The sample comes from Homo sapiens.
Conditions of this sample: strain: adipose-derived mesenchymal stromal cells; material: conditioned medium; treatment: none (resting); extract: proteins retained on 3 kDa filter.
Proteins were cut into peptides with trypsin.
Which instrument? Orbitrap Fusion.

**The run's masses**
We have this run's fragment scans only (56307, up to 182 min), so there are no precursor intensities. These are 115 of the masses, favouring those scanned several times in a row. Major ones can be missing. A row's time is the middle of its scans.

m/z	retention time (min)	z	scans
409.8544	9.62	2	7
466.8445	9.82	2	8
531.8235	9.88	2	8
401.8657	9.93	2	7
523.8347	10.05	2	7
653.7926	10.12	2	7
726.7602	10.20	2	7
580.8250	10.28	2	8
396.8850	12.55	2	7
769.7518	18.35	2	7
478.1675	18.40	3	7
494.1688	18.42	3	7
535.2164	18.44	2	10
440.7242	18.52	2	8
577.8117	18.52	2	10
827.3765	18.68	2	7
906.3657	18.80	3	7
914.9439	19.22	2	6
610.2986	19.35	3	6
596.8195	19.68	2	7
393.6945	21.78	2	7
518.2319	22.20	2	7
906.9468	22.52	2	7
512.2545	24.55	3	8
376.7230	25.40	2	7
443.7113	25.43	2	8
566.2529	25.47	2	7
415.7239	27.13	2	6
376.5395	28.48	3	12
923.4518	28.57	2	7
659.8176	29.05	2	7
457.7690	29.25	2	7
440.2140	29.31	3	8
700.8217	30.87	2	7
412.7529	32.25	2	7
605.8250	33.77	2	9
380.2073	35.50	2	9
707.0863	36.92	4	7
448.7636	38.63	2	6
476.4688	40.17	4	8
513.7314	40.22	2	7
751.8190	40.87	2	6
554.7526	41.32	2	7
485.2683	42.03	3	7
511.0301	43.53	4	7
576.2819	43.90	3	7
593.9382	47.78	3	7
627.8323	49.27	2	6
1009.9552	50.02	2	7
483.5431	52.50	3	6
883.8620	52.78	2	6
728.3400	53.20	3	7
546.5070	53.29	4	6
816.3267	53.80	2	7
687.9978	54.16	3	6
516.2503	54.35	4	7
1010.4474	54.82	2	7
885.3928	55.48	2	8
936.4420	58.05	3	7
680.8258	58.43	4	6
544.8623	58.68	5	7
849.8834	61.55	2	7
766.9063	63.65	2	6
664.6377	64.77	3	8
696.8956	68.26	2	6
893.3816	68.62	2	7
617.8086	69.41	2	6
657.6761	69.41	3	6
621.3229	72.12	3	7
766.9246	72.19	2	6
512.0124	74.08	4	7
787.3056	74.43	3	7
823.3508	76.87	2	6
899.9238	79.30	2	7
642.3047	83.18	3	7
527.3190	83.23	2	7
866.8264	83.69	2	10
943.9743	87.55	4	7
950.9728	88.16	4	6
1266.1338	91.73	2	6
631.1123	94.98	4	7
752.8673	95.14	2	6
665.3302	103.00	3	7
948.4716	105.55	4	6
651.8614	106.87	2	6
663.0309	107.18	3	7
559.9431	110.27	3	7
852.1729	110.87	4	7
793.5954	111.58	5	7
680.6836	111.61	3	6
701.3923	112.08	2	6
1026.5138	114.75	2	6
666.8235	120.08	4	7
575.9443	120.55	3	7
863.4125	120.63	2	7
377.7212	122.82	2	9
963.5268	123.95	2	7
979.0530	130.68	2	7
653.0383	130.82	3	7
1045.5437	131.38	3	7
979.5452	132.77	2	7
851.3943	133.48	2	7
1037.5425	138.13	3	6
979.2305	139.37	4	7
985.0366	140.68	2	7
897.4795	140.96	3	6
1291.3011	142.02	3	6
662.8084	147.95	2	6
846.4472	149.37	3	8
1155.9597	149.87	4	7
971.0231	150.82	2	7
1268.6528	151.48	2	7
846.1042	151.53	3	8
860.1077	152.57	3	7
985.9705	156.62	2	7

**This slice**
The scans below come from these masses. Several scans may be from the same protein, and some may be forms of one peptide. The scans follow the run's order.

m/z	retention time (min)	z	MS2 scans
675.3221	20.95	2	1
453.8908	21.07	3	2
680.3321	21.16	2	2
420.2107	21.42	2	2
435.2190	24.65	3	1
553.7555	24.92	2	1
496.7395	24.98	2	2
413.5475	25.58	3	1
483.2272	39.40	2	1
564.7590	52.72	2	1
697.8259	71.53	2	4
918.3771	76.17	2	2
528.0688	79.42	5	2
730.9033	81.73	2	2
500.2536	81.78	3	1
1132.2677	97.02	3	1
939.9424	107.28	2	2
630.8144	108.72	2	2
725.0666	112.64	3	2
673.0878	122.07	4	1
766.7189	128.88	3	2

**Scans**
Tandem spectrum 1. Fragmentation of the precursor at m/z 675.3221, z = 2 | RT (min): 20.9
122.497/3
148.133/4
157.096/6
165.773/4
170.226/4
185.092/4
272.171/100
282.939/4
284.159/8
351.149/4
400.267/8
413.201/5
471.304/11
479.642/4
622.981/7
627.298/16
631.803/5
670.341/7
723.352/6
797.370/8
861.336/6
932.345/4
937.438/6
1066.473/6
Leading candidate: SPVEDVC[Trioxidation]TAKPR (confidence 0.85)
Source protein: Antithrombin-III (SERPINC1, P41361, Bos taurus), a common contaminant
Fragment assignments: 157.096 a2 | 185.092 b2 | 272.171 y2 | 284.159 b3 | 400.267 y3 | 413.201 b4 | 471.304 y4 | 627.298 b6 | 631.803 y11++ | 723.352 y6 | 861.336 b8-H2O | 937.438 y8 | 1066.473 y9

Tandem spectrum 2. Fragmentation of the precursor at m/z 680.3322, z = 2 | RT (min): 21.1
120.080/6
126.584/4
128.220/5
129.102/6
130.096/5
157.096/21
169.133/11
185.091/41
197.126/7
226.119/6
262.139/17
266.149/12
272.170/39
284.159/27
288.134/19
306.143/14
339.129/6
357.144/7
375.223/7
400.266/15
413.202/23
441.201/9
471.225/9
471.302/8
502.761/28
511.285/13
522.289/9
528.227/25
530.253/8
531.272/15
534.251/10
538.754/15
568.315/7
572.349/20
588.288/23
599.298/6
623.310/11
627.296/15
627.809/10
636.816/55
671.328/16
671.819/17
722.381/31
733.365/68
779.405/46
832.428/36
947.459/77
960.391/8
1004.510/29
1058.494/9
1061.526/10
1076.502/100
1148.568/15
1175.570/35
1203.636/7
Relative to scan 1, the neutral mass is about 10.02 Da heavier. Recurring here: that scan's b2, b3, b4, b6, y2, y3 and y4. Shifted by that mass, divided by the ion's charge: that scan's y6 to 733.365, y8 to 947.459, y9 to 1076.502, y11++ to 636.816.
Leading candidate: SPVEDVC[Carboxymethyl]TAKPR (confidence 0.99)
Source protein: Antithrombin-III (SERPINC1, P41361, Bos taurus), a common contaminant
Fragment assignments: 157.096 a2 | 169.133 internal-PV-CO | 185.091 b2 | 197.126 internal-PV | 266.149 b3-H2O | 272.170 y2 | 284.159 b3 | 400.266 y3 | 413.202 b4 | 471.302 y4 | 528.227 b5 | 538.754 y9++ | 572.349 y5 | 588.288 y10++ | 599.298 a6 | 627.296 b6 | 627.809 y11-H2O++ | 636.816 y11++ | 671.328 parent-H2O++ | 671.819 parent-NH3++ | 733.365 y6 | 832.428 y7 | 947.459 y8 | 960.391 b9 | 1058.494 y9-H2O | 1076.502 y9 | 1175.570 y10

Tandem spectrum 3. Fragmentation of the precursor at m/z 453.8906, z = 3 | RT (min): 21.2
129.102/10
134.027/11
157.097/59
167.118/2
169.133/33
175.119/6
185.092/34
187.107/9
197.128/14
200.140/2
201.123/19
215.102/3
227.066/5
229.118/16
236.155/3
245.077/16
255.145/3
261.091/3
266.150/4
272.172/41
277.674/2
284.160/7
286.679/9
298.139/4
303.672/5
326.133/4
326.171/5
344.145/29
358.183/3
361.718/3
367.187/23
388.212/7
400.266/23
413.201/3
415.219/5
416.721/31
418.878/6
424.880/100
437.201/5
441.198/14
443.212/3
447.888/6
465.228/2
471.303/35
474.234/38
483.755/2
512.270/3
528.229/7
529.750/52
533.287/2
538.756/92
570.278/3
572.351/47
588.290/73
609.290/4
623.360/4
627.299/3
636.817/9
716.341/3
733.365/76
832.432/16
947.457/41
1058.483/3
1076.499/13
The same neutral mass as scan 2, at another charge and at about the same time. Recurring here: scan 2's y5, y6, y7, y8, y9, y9++, y10++ and y11++.
Leading candidate: SPVEDVC[Carboxymethyl]TAKPR (confidence 0.99)
Source protein: Antithrombin-III (SERPINC1, P41361, Bos taurus), a common contaminant
Fragment assignments: 157.097 a2 | 169.133 internal-PV-CO | 175.119 y1 | 185.092 b2 | 187.107 internal-DV-CO | 197.128 internal-PV | 200.140 internal-AK | 201.123 internal-VE-CO | 215.102 internal-DV | 227.066 internal-ED-H2O | 229.118 internal-VE | 236.155 y4++ | 245.077 internal-ED | 255.145 y2-NH3 | 261.091 internal-VC[Carboxymethyl] | 266.150 b3-H2O | 272.172 y2 | 277.674 y5-H2O++ | 284.160 b3 | 286.679 y5++ | 326.133 internal-VED-H2O | 326.171 internal-PVE | 344.145 internal-VED | 358.183 y6-H2O++ | 367.187 y6++ | 400.266 y3 | 413.201 b4 | 416.721 y7++ | 424.880 y11+++ | 441.198 internal-PVED | 443.212 internal-VEDV | 447.888 parent-H2O+++ | 465.228 y8-H2O++ | 471.303 y4 | 474.234 y8++ | 528.229 b5 | 529.750 y9-H2O++ | 538.756 y9++ | 572.351 y5 | 588.290 y10++ | 609.290 b6-H2O | 627.299 b6 | 636.817 y11++ | 716.341 y6-NH3 | 733.365 y6 | 832.432 y7 | 947.457 y8 | 1058.483 y9-H2O | 1076.499 y9

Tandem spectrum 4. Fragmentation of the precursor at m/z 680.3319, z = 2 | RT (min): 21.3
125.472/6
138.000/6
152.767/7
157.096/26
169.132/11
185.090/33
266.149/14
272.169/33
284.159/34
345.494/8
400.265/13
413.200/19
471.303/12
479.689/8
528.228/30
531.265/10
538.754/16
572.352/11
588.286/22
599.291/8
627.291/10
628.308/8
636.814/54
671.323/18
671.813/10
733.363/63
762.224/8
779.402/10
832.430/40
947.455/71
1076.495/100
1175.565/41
Same precursor as scan 2 and at about the same time. Recurring here: that scan's y6, y7, y8, y9, y9++, y10, y10++ and y11++.
Leading candidate: SPVEDVC[Carboxymethyl]TAKPR (confidence 0.99)
Source protein: Antithrombin-III (SERPINC1, P41361, Bos taurus), a common contaminant
Fragment assignments: 157.096 a2 | 185.090 b2 | 266.149 b3-H2O | 272.169 y2 | 284.159 b3 | 400.265 y3 | 413.200 b4 | 471.303 y4 | 528.228 b5 | 538.754 y9++ | 572.352 y5 | 588.286 y10++ | 627.291 b6 | 636.814 y11++ | 671.323 parent-H2O++ | 671.813 parent-NH3++ | 733.363 y6 | 832.430 y7 | 947.455 y8 | 1076.495 y9 | 1175.565 y10

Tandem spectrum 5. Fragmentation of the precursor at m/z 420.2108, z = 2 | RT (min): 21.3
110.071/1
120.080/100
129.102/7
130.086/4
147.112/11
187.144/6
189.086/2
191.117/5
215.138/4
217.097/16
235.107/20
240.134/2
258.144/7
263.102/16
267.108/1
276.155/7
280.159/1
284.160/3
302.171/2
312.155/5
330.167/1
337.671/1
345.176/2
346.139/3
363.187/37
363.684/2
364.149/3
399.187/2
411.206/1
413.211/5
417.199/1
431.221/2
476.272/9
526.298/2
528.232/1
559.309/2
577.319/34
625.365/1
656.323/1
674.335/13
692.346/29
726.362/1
Leading candidate: FDTISEK (confidence 0.99)
Source protein: Antithrombin-III (SERPINC1, P41361, Bos taurus), a common contaminant
Fragment assignments: 120.080 imm F | 129.102 y1-H2O | 130.086 y1-NH3 | 147.112 y1 | 187.144 internal-TI-CO | 215.138 internal-TI | 235.107 a2 | 258.144 y2-H2O | 263.102 b2 | 276.155 y2 | 280.159 y5-H2O++ | 284.160 internal-TIS-H2O | 302.171 internal-TIS | 312.155 internal-DTI-H2O | 330.167 internal-DTI | 337.671 y6-H2O++ | 345.176 y3-H2O | 346.139 b3-H2O | 363.187 y3 | 364.149 b3 | 411.206 parent-H2O++ | 417.199 internal-DTIS | 476.272 y4 | 559.309 y5-H2O | 577.319 y5 | 674.335 y6-H2O | 692.346 y6

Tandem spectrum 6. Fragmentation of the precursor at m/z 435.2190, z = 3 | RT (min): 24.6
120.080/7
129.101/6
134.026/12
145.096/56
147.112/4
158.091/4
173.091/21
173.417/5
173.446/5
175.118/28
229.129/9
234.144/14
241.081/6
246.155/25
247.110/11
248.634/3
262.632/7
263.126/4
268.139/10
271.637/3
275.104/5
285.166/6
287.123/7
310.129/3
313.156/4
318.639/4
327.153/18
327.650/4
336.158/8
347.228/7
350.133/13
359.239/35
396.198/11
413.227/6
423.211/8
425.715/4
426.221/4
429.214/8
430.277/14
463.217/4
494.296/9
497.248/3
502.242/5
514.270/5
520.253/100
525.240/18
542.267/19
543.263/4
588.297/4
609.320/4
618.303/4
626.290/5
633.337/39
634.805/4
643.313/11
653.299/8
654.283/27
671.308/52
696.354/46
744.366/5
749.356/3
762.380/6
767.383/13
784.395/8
Leading candidate: QRQEELC[Carboxymethyl]LAR (confidence 0.99)
Source protein: Retinol-binding protein 4 (RBP4, P02753)
Fragment assignments: 158.091 y1-NH3 | 175.118 y1 | 229.129 y2-NH3 | 246.155 y2 | 247.110 internal-LC[Carboxymethyl]-CO | 262.632 b4-H2O++ | 263.126 b4-NH3++ | 268.139 b2-NH3 | 271.637 b4++ | 275.104 internal-LC[Carboxymethyl] | 285.166 b2 | 327.153 b5-H2O++ | 336.158 b5++ | 359.239 y3 | 396.198 b3-NH3 | 413.227 b3 | 429.214 parent-H2O+++ | 502.242 y4-H2O | 514.270 a4 | 520.253 y4 | 525.240 b4-NH3 | 542.267 b4 | 588.297 y9++ | 633.337 y5 | 643.313 a5 | 653.299 b5-H2O | 654.283 b5-NH3 | 671.308 b5 | 744.366 y6-H2O | 762.380 y6 | 784.395 b6

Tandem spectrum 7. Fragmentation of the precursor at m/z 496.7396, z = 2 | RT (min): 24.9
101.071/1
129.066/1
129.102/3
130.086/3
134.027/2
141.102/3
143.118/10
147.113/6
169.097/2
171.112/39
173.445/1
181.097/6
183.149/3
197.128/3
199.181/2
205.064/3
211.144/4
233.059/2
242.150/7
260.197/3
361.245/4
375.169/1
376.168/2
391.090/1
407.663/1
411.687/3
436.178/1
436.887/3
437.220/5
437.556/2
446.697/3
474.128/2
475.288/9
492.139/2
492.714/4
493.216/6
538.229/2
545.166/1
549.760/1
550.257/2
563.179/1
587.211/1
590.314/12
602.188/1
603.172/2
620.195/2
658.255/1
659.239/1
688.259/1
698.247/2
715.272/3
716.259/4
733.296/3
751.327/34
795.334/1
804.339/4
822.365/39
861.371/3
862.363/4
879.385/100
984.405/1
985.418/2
Leading candidate: LGAC[Carboxymethyl]N[Deamidated]NTLK (confidence 0.98)
Source protein: Antithrombin-III (SERPINC1, P41361, Bos taurus), a common contaminant
Fragment assignments: 101.071 internal-GA-CO | 129.066 internal-GA | 129.102 y1-H2O | 130.086 y1-NH3 | 143.118 a2 | 147.113 y1 | 171.112 b2 | 205.064 internal-AC[Carboxymethyl]-CO | 233.059 internal-AC[Carboxymethyl] | 242.150 b3 | 260.197 y2 | 361.245 y3 | 376.168 y6++ | 391.090 internal-C[Carboxymethyl]N[Deamidated]N | 411.687 y7++ | 475.288 y4 | 492.139 internal-C[Carboxymethyl]N[Deamidated]NT | 590.314 y5 | 715.272 b7-H2O | 716.259 b7-NH3 | 751.327 y6 | 822.365 y7 | 861.371 y8-H2O | 862.363 y8-NH3 | 879.385 y8

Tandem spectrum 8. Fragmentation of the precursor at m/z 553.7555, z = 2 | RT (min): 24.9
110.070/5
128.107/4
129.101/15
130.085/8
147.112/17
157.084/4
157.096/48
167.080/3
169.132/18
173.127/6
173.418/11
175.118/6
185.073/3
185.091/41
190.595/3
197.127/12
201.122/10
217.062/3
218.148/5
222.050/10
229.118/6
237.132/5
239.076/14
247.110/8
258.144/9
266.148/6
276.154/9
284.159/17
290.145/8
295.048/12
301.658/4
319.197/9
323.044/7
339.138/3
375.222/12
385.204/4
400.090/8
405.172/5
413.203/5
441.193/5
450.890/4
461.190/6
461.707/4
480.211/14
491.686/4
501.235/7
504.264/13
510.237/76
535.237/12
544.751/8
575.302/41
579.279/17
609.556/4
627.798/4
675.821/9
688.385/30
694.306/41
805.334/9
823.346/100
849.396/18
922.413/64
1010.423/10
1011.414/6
Compared with scan 4, this peptide measures about 253.15 Da lighter. Shared peaks include scan 4's b2, b3 and b4. Moved by the same mass: that scan's y3 to 147.112 (y1 here), y4 to 218.148 (y2 here), y5 to 319.197 (y3 here), y6 to 480.211 (y4 here), y7 to 579.279 (y5 here).
Leading candidate: SPVEDVC[Carboxymethyl]TAK (confidence 0.99)
Source protein: Antithrombin-III (SERPINC1, P41361, Bos taurus), a common contaminant
Fragment assignments: 129.101 y1-H2O | 130.085 y1-NH3 | 147.112 y1 | 157.096 a2 | 167.080 b2-H2O | 169.132 internal-PV-CO | 185.091 b2 | 197.127 internal-PV | 201.122 y2-NH3 | 218.148 y2 | 229.118 internal-VE | 266.148 b3-H2O | 284.159 b3 | 290.145 y5++ | 319.197 y3 | 339.138 y6-NH3++ | 385.204 a4 | 413.203 b4 | 441.193 internal-PVED | 461.707 y8++ | 480.211 y4 | 501.235 y9-H2O++ | 510.237 y9++ | 544.751 parent-H2O++ | 579.279 y5 | 694.306 y6 | 805.334 y7-H2O | 823.346 y7 | 922.413 y8

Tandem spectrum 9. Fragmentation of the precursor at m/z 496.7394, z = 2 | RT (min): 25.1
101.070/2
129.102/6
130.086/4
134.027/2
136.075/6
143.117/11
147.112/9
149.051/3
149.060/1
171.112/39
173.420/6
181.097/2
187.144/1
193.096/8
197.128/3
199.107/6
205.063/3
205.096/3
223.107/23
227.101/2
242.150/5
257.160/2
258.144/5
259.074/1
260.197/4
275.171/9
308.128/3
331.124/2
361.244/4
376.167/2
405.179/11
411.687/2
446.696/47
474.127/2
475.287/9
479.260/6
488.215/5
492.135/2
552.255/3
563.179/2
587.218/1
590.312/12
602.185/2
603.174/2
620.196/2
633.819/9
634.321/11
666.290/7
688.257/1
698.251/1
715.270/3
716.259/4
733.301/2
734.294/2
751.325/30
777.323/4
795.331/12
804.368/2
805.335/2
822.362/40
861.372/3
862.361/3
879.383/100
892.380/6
Same precursor as scan 7 and at about the same time. Shared peaks include that scan's y3, y4, y5, y6, y6++, y7, y7++ and y8.
Leading candidate: LGAC[Carboxymethyl]N[Deamidated]NTLK (confidence 0.95) / LGAC[Carboxymethyl]NN[Deamidated]TLK (confidence 0.05)
Source protein: Antithrombin-III (SERPINC1, P41361, Bos taurus), a common contaminant
Fragment assignments (first sequence): 129.102 y1-H2O | 130.086 y1-NH3 | 143.117 a2 | 147.112 y1 | 171.112 b2 | 242.150 b3 | 260.197 y2 | 331.124 internal-N[Deamidated]NT | 361.244 y3 | 376.167 y6++ | 411.687 y7++ | 475.287 y4 | 492.135 internal-C[Carboxymethyl]N[Deamidated]NT | 590.312 y5 | 715.270 b7-H2O | 716.259 b7-NH3 | 734.294 y6-NH3 | 751.325 y6 | 805.335 y7-NH3 | 822.362 y7 | 861.372 y8-H2O | 862.361 y8-NH3 | 879.383 y8

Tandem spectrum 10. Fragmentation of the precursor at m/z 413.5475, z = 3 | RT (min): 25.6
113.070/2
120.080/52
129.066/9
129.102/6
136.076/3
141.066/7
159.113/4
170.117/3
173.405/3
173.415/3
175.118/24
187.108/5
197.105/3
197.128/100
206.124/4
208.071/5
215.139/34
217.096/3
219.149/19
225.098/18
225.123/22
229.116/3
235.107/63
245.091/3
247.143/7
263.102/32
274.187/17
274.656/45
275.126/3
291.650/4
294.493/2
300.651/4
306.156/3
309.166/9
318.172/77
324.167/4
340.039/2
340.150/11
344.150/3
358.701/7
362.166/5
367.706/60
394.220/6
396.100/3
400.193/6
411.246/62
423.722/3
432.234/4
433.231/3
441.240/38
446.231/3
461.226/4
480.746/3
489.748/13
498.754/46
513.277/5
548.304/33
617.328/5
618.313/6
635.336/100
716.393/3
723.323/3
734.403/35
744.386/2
Leading candidate: ELDFVSHHVR (confidence 0.99)
Source protein: Nucleobindin-1 (NUCB1, Q02818)
Fragment assignments: 120.080 imm F | 159.113 internal-VS-CO | 175.118 y1 | 187.108 internal-VS | 206.124 y3++ | 215.139 a2 | 219.149 internal-FV-CO | 225.098 internal-SH | 225.123 b2-H2O | 229.116 internal-LD | 235.107 internal-DF-CO | 247.143 internal-FV | 263.102 internal-DF | 274.187 y2 | 274.656 y4++ | 275.126 internal-HH | 294.493 y7+++ | 306.156 internal-VSH-H2O | 309.166 y5-H2O++ | 318.172 y5++ | 324.167 internal-VSH | 340.150 b3-H2O | 358.701 y6-H2O++ | 367.706 y6++ | 394.220 y3-NH3 | 411.246 y3 | 432.234 y7-H2O++ | 441.240 y7++ | 461.226 internal-VSHH | 489.748 y8-H2O++ | 498.754 y8++ | 548.304 y4 | 617.328 y5-H2O | 618.313 y5-NH3 | 635.336 y5 | 716.393 y6-H2O | 734.403 y6

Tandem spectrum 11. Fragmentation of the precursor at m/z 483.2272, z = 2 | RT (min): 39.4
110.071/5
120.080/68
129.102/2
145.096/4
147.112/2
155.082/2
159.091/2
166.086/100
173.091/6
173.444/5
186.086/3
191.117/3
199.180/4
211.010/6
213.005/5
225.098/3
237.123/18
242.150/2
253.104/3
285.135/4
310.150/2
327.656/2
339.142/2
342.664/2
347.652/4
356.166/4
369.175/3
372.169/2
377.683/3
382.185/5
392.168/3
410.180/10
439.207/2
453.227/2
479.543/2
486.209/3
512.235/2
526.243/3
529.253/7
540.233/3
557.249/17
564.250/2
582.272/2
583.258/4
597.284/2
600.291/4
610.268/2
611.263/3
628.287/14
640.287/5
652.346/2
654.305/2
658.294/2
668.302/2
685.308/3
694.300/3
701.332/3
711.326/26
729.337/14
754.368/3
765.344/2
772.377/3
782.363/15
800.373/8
Leading candidate: ANSHFATAF (confidence 0.99)
Source protein: Antithrombin-III (SERPINC1, P41361, Bos taurus), a common contaminant
Fragment assignments: 110.071 imm H | 120.080 imm F | 145.096 internal-AT-CO | 155.082 internal-AT-H2O | 166.086 y1 | 173.091 internal-AT | 186.086 b2 | 225.098 internal-SH | 237.123 y2 | 285.135 internal-HF | 339.142 internal-NSH | 356.166 b7-H2O++ | 372.169 internal-SHF | 382.185 a4 | 392.168 b4-H2O | 410.180 b4 | 486.209 internal-NSHF | 529.253 a5 | 557.249 b5 | 600.291 a6 | 610.268 b6-H2O | 611.263 b6-NH3 | 628.287 b6 | 711.326 b7-H2O | 729.337 b7 | 772.377 a8 | 782.363 b8-H2O | 800.373 b8

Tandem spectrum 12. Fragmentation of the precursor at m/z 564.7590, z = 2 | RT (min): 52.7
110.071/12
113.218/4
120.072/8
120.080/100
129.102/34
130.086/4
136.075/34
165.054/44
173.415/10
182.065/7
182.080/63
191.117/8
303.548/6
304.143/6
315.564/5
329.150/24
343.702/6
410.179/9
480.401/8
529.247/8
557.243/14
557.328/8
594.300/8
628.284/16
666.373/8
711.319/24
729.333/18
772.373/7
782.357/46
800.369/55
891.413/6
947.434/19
Against scan 11, the neutral mass is about 163.06 Da heavier. The peaks in common include that scan's b4, b5, b6, b7 and b8. Moved by the same mass: scan 11's y1 to 329.150 (y2 here).
Leading candidate: ANSHFATAFY (confidence 0.99)
Source protein: Antithrombin-III (SERPINC1, P41361, Bos taurus), a common contaminant
Fragment assignments: 110.071 imm H | 120.080 imm F | 136.075 imm Y | 182.080 y1 | 329.150 y2 | 410.179 b4 | 529.247 y9++ | 557.243 b5 | 628.284 b6 | 711.319 b7-H2O | 729.333 b7 | 772.373 a8 | 782.357 b8-H2O | 800.369 b8 | 947.434 b9

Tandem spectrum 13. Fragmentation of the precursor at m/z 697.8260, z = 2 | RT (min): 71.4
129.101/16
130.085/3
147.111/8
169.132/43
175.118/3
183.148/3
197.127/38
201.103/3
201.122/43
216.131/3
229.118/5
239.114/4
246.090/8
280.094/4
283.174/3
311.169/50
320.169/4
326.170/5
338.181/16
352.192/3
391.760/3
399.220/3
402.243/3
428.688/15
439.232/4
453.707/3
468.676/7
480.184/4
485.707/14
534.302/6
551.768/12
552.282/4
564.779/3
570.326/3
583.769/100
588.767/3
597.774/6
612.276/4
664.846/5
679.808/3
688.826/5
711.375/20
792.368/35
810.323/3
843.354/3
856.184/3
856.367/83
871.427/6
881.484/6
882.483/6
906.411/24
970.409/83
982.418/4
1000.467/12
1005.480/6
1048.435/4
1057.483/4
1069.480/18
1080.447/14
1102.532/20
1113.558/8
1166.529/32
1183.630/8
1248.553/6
Leading candidate: DIPVNPM[Oxidation]C[Carboxymethyl]IYR (confidence 0.99)
Source protein: Antithrombin-III (SERPINC1, P41361, Bos taurus), a common contaminant
Fragment assignments: 169.132 internal-PV-CO | 175.118 y1 | 197.127 internal-PV | 201.122 a2 | 229.118 b2 | 311.169 internal-PVN | 320.169 y2-H2O | 326.170 b3 | 338.181 y2 | 428.688 y6++ | 453.707 y7-CH4SO++ | 485.707 y7++ | 551.768 y9-CH4SO++ | 583.769 y9++ | 612.276 y4 | 792.368 y6-CH4SO | 856.367 y6 | 906.411 y7-CH4SO | 970.409 y7 | 1005.480 y8-CH4SO | 1069.480 y8 | 1102.532 y9-CH4SO | 1166.529 y9

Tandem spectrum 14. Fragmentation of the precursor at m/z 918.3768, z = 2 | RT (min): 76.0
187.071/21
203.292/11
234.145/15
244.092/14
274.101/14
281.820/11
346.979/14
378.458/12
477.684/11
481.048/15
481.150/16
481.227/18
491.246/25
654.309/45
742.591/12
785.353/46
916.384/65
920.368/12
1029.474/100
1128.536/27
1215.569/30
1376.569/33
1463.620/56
Leading candidate: ADGESC[Carboxymethyl]SVLMMYQESK (confidence 0.99)
Source protein: Antithrombin-III (SERPINC1, P41361, Bos taurus), a common contaminant
Fragment assignments: 187.071 b2 | 234.145 y2 | 244.092 b3 | 274.101 internal-GES | 491.246 y4 | 654.309 y5 | 785.353 y6 | 916.384 y7 | 920.368 b9 | 1029.474 y8 | 1128.536 y9 | 1215.569 y10 | 1376.569 y11 | 1463.620 y12

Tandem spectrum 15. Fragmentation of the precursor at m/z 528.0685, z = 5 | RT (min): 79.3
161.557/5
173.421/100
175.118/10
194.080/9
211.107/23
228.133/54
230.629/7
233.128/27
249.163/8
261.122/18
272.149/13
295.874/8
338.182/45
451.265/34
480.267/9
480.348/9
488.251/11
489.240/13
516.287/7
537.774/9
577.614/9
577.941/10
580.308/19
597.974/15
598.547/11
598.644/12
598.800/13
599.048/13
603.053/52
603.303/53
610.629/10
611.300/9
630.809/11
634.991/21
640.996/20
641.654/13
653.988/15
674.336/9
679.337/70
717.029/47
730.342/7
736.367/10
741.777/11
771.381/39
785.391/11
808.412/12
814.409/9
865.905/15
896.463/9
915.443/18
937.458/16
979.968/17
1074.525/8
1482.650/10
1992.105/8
Leading candidate: VQPYLDEFQKKWHEEVEIYR (confidence 0.99)
Source protein: Apolipoprotein A-I (APOA1, P15497, Bos taurus), a common contaminant
Fragment assignments: 175.118 y1 | 211.107 b2-NH3 | 228.133 b2 | 233.128 internal-PY-CO | 261.122 internal-PY | 338.182 y2 | 451.265 y3 | 488.251 b4 | 537.774 y8++ | 580.308 y4 | 597.974 y13+++ | 630.809 y9++ | 640.996 y14+++ | 679.337 y15+++ | 717.029 y16+++ | 771.381 y17+++ | 808.412 y6 | 814.409 y12-NH3++ | 896.463 y13++ | 937.458 y7 | 1074.525 y8

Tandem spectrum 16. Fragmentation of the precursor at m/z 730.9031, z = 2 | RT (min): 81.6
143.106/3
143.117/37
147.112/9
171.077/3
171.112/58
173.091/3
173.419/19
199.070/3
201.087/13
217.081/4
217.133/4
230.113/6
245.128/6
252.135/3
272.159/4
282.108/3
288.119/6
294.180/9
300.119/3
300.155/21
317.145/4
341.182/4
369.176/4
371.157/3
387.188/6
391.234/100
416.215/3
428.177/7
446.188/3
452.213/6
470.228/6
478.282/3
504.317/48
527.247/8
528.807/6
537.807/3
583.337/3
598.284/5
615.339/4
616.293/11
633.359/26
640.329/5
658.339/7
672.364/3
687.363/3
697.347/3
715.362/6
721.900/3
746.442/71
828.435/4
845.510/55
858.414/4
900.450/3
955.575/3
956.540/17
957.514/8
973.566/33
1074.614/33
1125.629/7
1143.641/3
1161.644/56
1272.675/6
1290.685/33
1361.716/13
Leading candidate: VAESTQVLELPFK (confidence 0.99)
Source protein: Antithrombin-III (SERPINC1, P41361, Bos taurus), a common contaminant
Fragment assignments: 143.117 a2 | 147.112 y1 | 171.112 b2 | 173.091 internal-AE-CO | 199.070 internal-ES-H2O | 201.087 internal-AE | 217.081 internal-ES | 217.133 internal-PF-CO | 230.113 internal-TQ | 245.128 internal-PF | 272.159 a3 | 288.119 internal-AES | 294.180 y2 | 300.155 b3 | 317.145 internal-STQ | 369.176 b4-H2O | 387.188 b4 | 391.234 y3 | 416.215 internal-STQV | 446.188 internal-ESTQ | 470.228 b5-H2O | 478.282 y8-H2O++ | 504.317 y4 | 528.807 y9-H2O++ | 537.807 y9++ | 598.284 b6-H2O | 615.339 y5-H2O | 616.293 b6 | 633.359 y5 | 672.364 y12-H2O++ | 687.363 a7 | 697.347 b7-H2O | 715.362 b7 | 721.900 parent-H2O++ | 746.442 y6 | 828.435 b8 | 845.510 y7 | 956.540 y8-NH3 | 973.566 y8 | 1074.614 y9 | 1143.641 y10-H2O | 1161.644 y10 | 1272.675 y11-H2O | 1290.685 y11 | 1361.716 y12

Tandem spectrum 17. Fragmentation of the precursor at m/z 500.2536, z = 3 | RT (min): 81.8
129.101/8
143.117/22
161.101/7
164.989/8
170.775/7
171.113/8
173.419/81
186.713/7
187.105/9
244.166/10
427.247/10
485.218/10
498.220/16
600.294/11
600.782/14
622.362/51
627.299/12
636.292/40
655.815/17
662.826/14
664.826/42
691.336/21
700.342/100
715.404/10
Leading candidate: none found

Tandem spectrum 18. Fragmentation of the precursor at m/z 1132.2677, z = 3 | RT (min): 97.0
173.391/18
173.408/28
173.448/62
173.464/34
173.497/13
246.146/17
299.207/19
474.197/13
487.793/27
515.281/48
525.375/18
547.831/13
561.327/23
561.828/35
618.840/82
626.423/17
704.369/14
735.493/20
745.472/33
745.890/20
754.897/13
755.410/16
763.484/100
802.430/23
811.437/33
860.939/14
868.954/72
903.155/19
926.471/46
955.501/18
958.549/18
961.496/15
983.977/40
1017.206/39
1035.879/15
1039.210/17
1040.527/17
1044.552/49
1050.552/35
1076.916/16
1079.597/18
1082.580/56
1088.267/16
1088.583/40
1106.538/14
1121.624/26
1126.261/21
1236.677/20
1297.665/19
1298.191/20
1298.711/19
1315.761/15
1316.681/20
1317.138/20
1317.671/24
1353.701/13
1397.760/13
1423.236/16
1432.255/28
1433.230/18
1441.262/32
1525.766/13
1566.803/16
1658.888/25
Leading candidate: no peptide assigned

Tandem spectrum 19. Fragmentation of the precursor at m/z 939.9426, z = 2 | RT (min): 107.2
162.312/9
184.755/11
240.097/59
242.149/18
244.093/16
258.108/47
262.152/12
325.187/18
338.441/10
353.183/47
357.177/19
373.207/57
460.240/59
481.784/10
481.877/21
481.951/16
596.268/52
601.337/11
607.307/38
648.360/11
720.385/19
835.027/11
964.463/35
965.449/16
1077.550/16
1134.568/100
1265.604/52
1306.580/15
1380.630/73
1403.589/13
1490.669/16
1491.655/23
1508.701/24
Leading candidate: EQLQDMGLEDLFSPEK (confidence 0.99)
Source protein: Antithrombin-III (SERPINC1, P41361, Bos taurus), a common contaminant
Fragment assignments: 240.097 b2-H2O | 242.149 internal-QL | 244.093 internal-QD | 258.108 b2 | 353.183 b3-H2O | 357.177 internal-LQD | 373.207 y3 | 460.240 y4 | 596.268 b5-H2O | 607.307 y5 | 720.385 y6 | 964.463 y8 | 1077.550 y9 | 1134.568 y10 | 1265.604 y11 | 1380.630 y12 | 1490.669 y13-H2O | 1491.655 y13-NH3 | 1508.701 y13

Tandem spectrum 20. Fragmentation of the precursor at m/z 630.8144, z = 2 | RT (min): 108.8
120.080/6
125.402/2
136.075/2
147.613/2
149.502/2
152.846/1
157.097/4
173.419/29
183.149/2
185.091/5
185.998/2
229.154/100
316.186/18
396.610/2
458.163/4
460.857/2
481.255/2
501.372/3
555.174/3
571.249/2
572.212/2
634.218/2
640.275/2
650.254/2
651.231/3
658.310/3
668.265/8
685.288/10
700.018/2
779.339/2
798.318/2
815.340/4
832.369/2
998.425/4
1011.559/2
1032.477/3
Leading candidate: NNNDNIFLSPL (confidence 0.99)
Source protein: Antithrombin-III (SERPINC1, P41361, Bos taurus), a common contaminant
Fragment assignments: 120.080 imm F | 157.097 internal-SP-CO | 185.091 internal-SP | 229.154 y2 | 316.186 y3 | 458.163 b4 | 555.174 b5-NH3 | 572.212 b5 | 668.265 b6-NH3 | 685.288 b6 | 815.340 b7-NH3 | 832.369 b7 | 1032.477 b9

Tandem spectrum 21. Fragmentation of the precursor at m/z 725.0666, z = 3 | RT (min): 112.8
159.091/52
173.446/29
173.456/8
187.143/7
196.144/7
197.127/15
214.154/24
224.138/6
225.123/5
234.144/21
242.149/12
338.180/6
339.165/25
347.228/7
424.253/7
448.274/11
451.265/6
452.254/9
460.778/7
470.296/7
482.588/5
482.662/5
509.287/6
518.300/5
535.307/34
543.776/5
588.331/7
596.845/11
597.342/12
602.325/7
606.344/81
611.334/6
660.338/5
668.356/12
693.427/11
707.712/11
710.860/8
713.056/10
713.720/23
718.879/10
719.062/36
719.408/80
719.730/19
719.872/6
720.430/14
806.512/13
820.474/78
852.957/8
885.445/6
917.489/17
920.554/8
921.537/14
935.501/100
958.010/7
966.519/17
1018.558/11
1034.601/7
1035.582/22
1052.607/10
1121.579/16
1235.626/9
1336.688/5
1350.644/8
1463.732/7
Leading candidate: QLNLKLLDNWDTLASTLSK (confidence 0.99)
Source protein: Apolipoprotein A-I (APOA1, P15497, Bos taurus), a common contaminant
Fragment assignments: 159.091 imm W | 214.154 a2 | 224.138 b2-H2O | 225.123 b2-NH3 | 234.144 y2 | 242.149 b2 | 338.180 b3-H2O | 339.165 b3-NH3 | 347.228 y3 | 448.274 y4 | 451.265 b4-H2O | 460.778 b8-H2O++ | 470.296 internal-KLLD | 535.307 y5 | 588.331 y6-H2O | 606.344 y6 | 611.334 b10-NH3++ | 668.356 b11-H2O++ | 693.427 b6-NH3 | 718.879 b12-H2O++ | 719.062 parent-H2O+++ | 806.512 b7-NH3 | 820.474 y8 | 852.957 y15++ | 917.489 y9-H2O | 920.554 b8-H2O | 921.537 b8-NH3 | 935.501 y9 | 958.010 y17-NH3++ | 966.519 y17++ | 1034.601 b9-H2O | 1035.582 b9-NH3 | 1052.607 b9 | 1121.579 y10 | 1235.626 y11 | 1336.688 b11-NH3 | 1350.644 y12 | 1463.732 y13

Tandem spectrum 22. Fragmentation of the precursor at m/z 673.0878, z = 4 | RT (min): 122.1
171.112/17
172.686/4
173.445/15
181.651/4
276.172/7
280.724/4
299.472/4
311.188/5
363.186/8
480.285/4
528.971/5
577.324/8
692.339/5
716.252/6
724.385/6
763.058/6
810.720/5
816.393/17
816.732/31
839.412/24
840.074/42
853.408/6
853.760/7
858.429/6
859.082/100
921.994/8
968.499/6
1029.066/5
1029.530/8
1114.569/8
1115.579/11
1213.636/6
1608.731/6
Leading candidate: LGAC[Carboxymethyl]N[Deamidated]NTLKQLMEVFKFDTISEK as its M+1 isotope (confidence 0.40) / LGAC[Carboxymethyl]NN[Deamidated]TLKQLMEVFKFDTISEK as its M+1 isotope (confidence 0.25) / LGAC[Carboxymethyl]NNTLKQ[Deamidated]LMEVFKFDTISEK as its M+1 isotope (confidence 0.20)
Source protein: Antithrombin-III (SERPINC1, P41361, Bos taurus), a common contaminant
Fragment assignments (first sequence): 171.112 b2 | 363.186 y3 | 577.324 y5 | 692.339 y6 | 716.252 b7-NH3 | 724.385 y18+++ | 816.393 y20+++ | 816.732 y20+++ iso1 | 839.412 y7 | 840.074 y21+++ | 859.082 y22+++ | 921.994 y15++ | 1029.066 y17++ | 1114.569 y9 | 1115.579 y9 iso1 | 1213.636 y10

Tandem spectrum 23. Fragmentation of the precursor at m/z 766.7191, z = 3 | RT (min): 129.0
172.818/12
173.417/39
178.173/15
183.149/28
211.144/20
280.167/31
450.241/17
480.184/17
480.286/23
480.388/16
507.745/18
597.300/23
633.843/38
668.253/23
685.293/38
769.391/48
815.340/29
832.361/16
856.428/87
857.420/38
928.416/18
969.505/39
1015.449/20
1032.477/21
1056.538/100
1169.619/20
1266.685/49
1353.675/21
Against scan 20, this peptide measures about 1037.52 Da heavier. The peaks in common include that scan's b6, b7 and b9. Moved by the same mass: scan 20's y2 to 1266.685 (y12 here).
Leading candidate: NNNDNIFLSPLSISTAFAMTK (confidence 0.99)
Source protein: Antithrombin-III (SERPINC1, P41361, Bos taurus), a common contaminant
Fragment assignments: 183.149 internal-PL-CO | 211.144 internal-PL | 450.241 y4 | 597.300 y5 | 633.843 y12++ | 668.253 b6-NH3 | 685.293 b6 | 769.391 y7 | 815.340 b7-NH3 | 832.361 b7 | 856.428 y8 | 928.416 b8-NH3 | 969.505 y9 | 1015.449 b9-NH3 | 1032.477 b9 | 1056.538 y10 | 1169.619 y11 | 1266.685 y12

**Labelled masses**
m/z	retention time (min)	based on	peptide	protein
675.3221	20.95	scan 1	SPVEDVC[Trioxidation]TAKPR	SERPINC1 of Bos taurus, a contaminant
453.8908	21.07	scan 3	SPVEDVC[Carboxymethyl]TAKPR	SERPINC1 of Bos taurus, a contaminant
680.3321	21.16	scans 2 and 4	SPVEDVC[Carboxymethyl]TAKPR	SERPINC1 of Bos taurus, a contaminant
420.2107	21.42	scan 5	FDTISEK	SERPINC1 of Bos taurus, a contaminant
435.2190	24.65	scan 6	QRQEELC[Carboxymethyl]LAR	RBP4
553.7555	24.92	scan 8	SPVEDVC[Carboxymethyl]TAK	SERPINC1 of Bos taurus, a contaminant
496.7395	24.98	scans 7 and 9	LGAC[Carboxymethyl]N[Deamidated]NTLK	SERPINC1 of Bos taurus, a contaminant
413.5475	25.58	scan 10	ELDFVSHHVR	NUCB1
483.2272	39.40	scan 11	ANSHFATAF	SERPINC1 of Bos taurus, a contaminant
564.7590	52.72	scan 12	ANSHFATAFY	SERPINC1 of Bos taurus, a contaminant
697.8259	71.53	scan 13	DIPVNPM[Oxidation]C[Carboxymethyl]IYR	SERPINC1 of Bos taurus, a contaminant
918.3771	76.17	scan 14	ADGESC[Carboxymethyl]SVLMMYQESK	SERPINC1 of Bos taurus, a contaminant
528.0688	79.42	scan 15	VQPYLDEFQKKWHEEVEIYR	APOA1 of Bos taurus, a contaminant
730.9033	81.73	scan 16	VAESTQVLELPFK	SERPINC1 of Bos taurus, a contaminant
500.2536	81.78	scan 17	not assigned	-
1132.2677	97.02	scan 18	not assigned	-
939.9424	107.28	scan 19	EQLQDMGLEDLFSPEK	SERPINC1 of Bos taurus, a contaminant
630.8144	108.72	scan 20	NNNDNIFLSPL	SERPINC1 of Bos taurus, a contaminant
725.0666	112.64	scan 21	QLNLKLLDNWDTLASTLSK	APOA1 of Bos taurus, a contaminant
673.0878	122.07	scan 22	LGAC[Carboxymethyl]N[Deamidated]NTLKQLMEVFKFDTISEK as its M+1 isotope (uncertain)	SERPINC1 of Bos taurus, a contaminant
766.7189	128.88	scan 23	NNNDNIFLSPLSISTAFAMTK	SERPINC1 of Bos taurus, a contaminant

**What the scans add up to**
- Scans 1, 2, 3, 4, 5, 7, 8, 9, 11, 12, 13, 14, 16, 19, 20, 22 and 23: 13 peptides of Antithrombin-III (SERPINC1, P41361, Bos taurus), a common contaminant. These scans cover residues 35-57, 87-96, 104-147, 275-290, 296-308 and 366-381 of its 465 residues.
- Scans 15 and 21: 2 peptides of Apolipoprotein A-I (APOA1, P15497, Bos taurus), a common contaminant. These scans cover residues 64-82 and 120-139 of its 265 residues.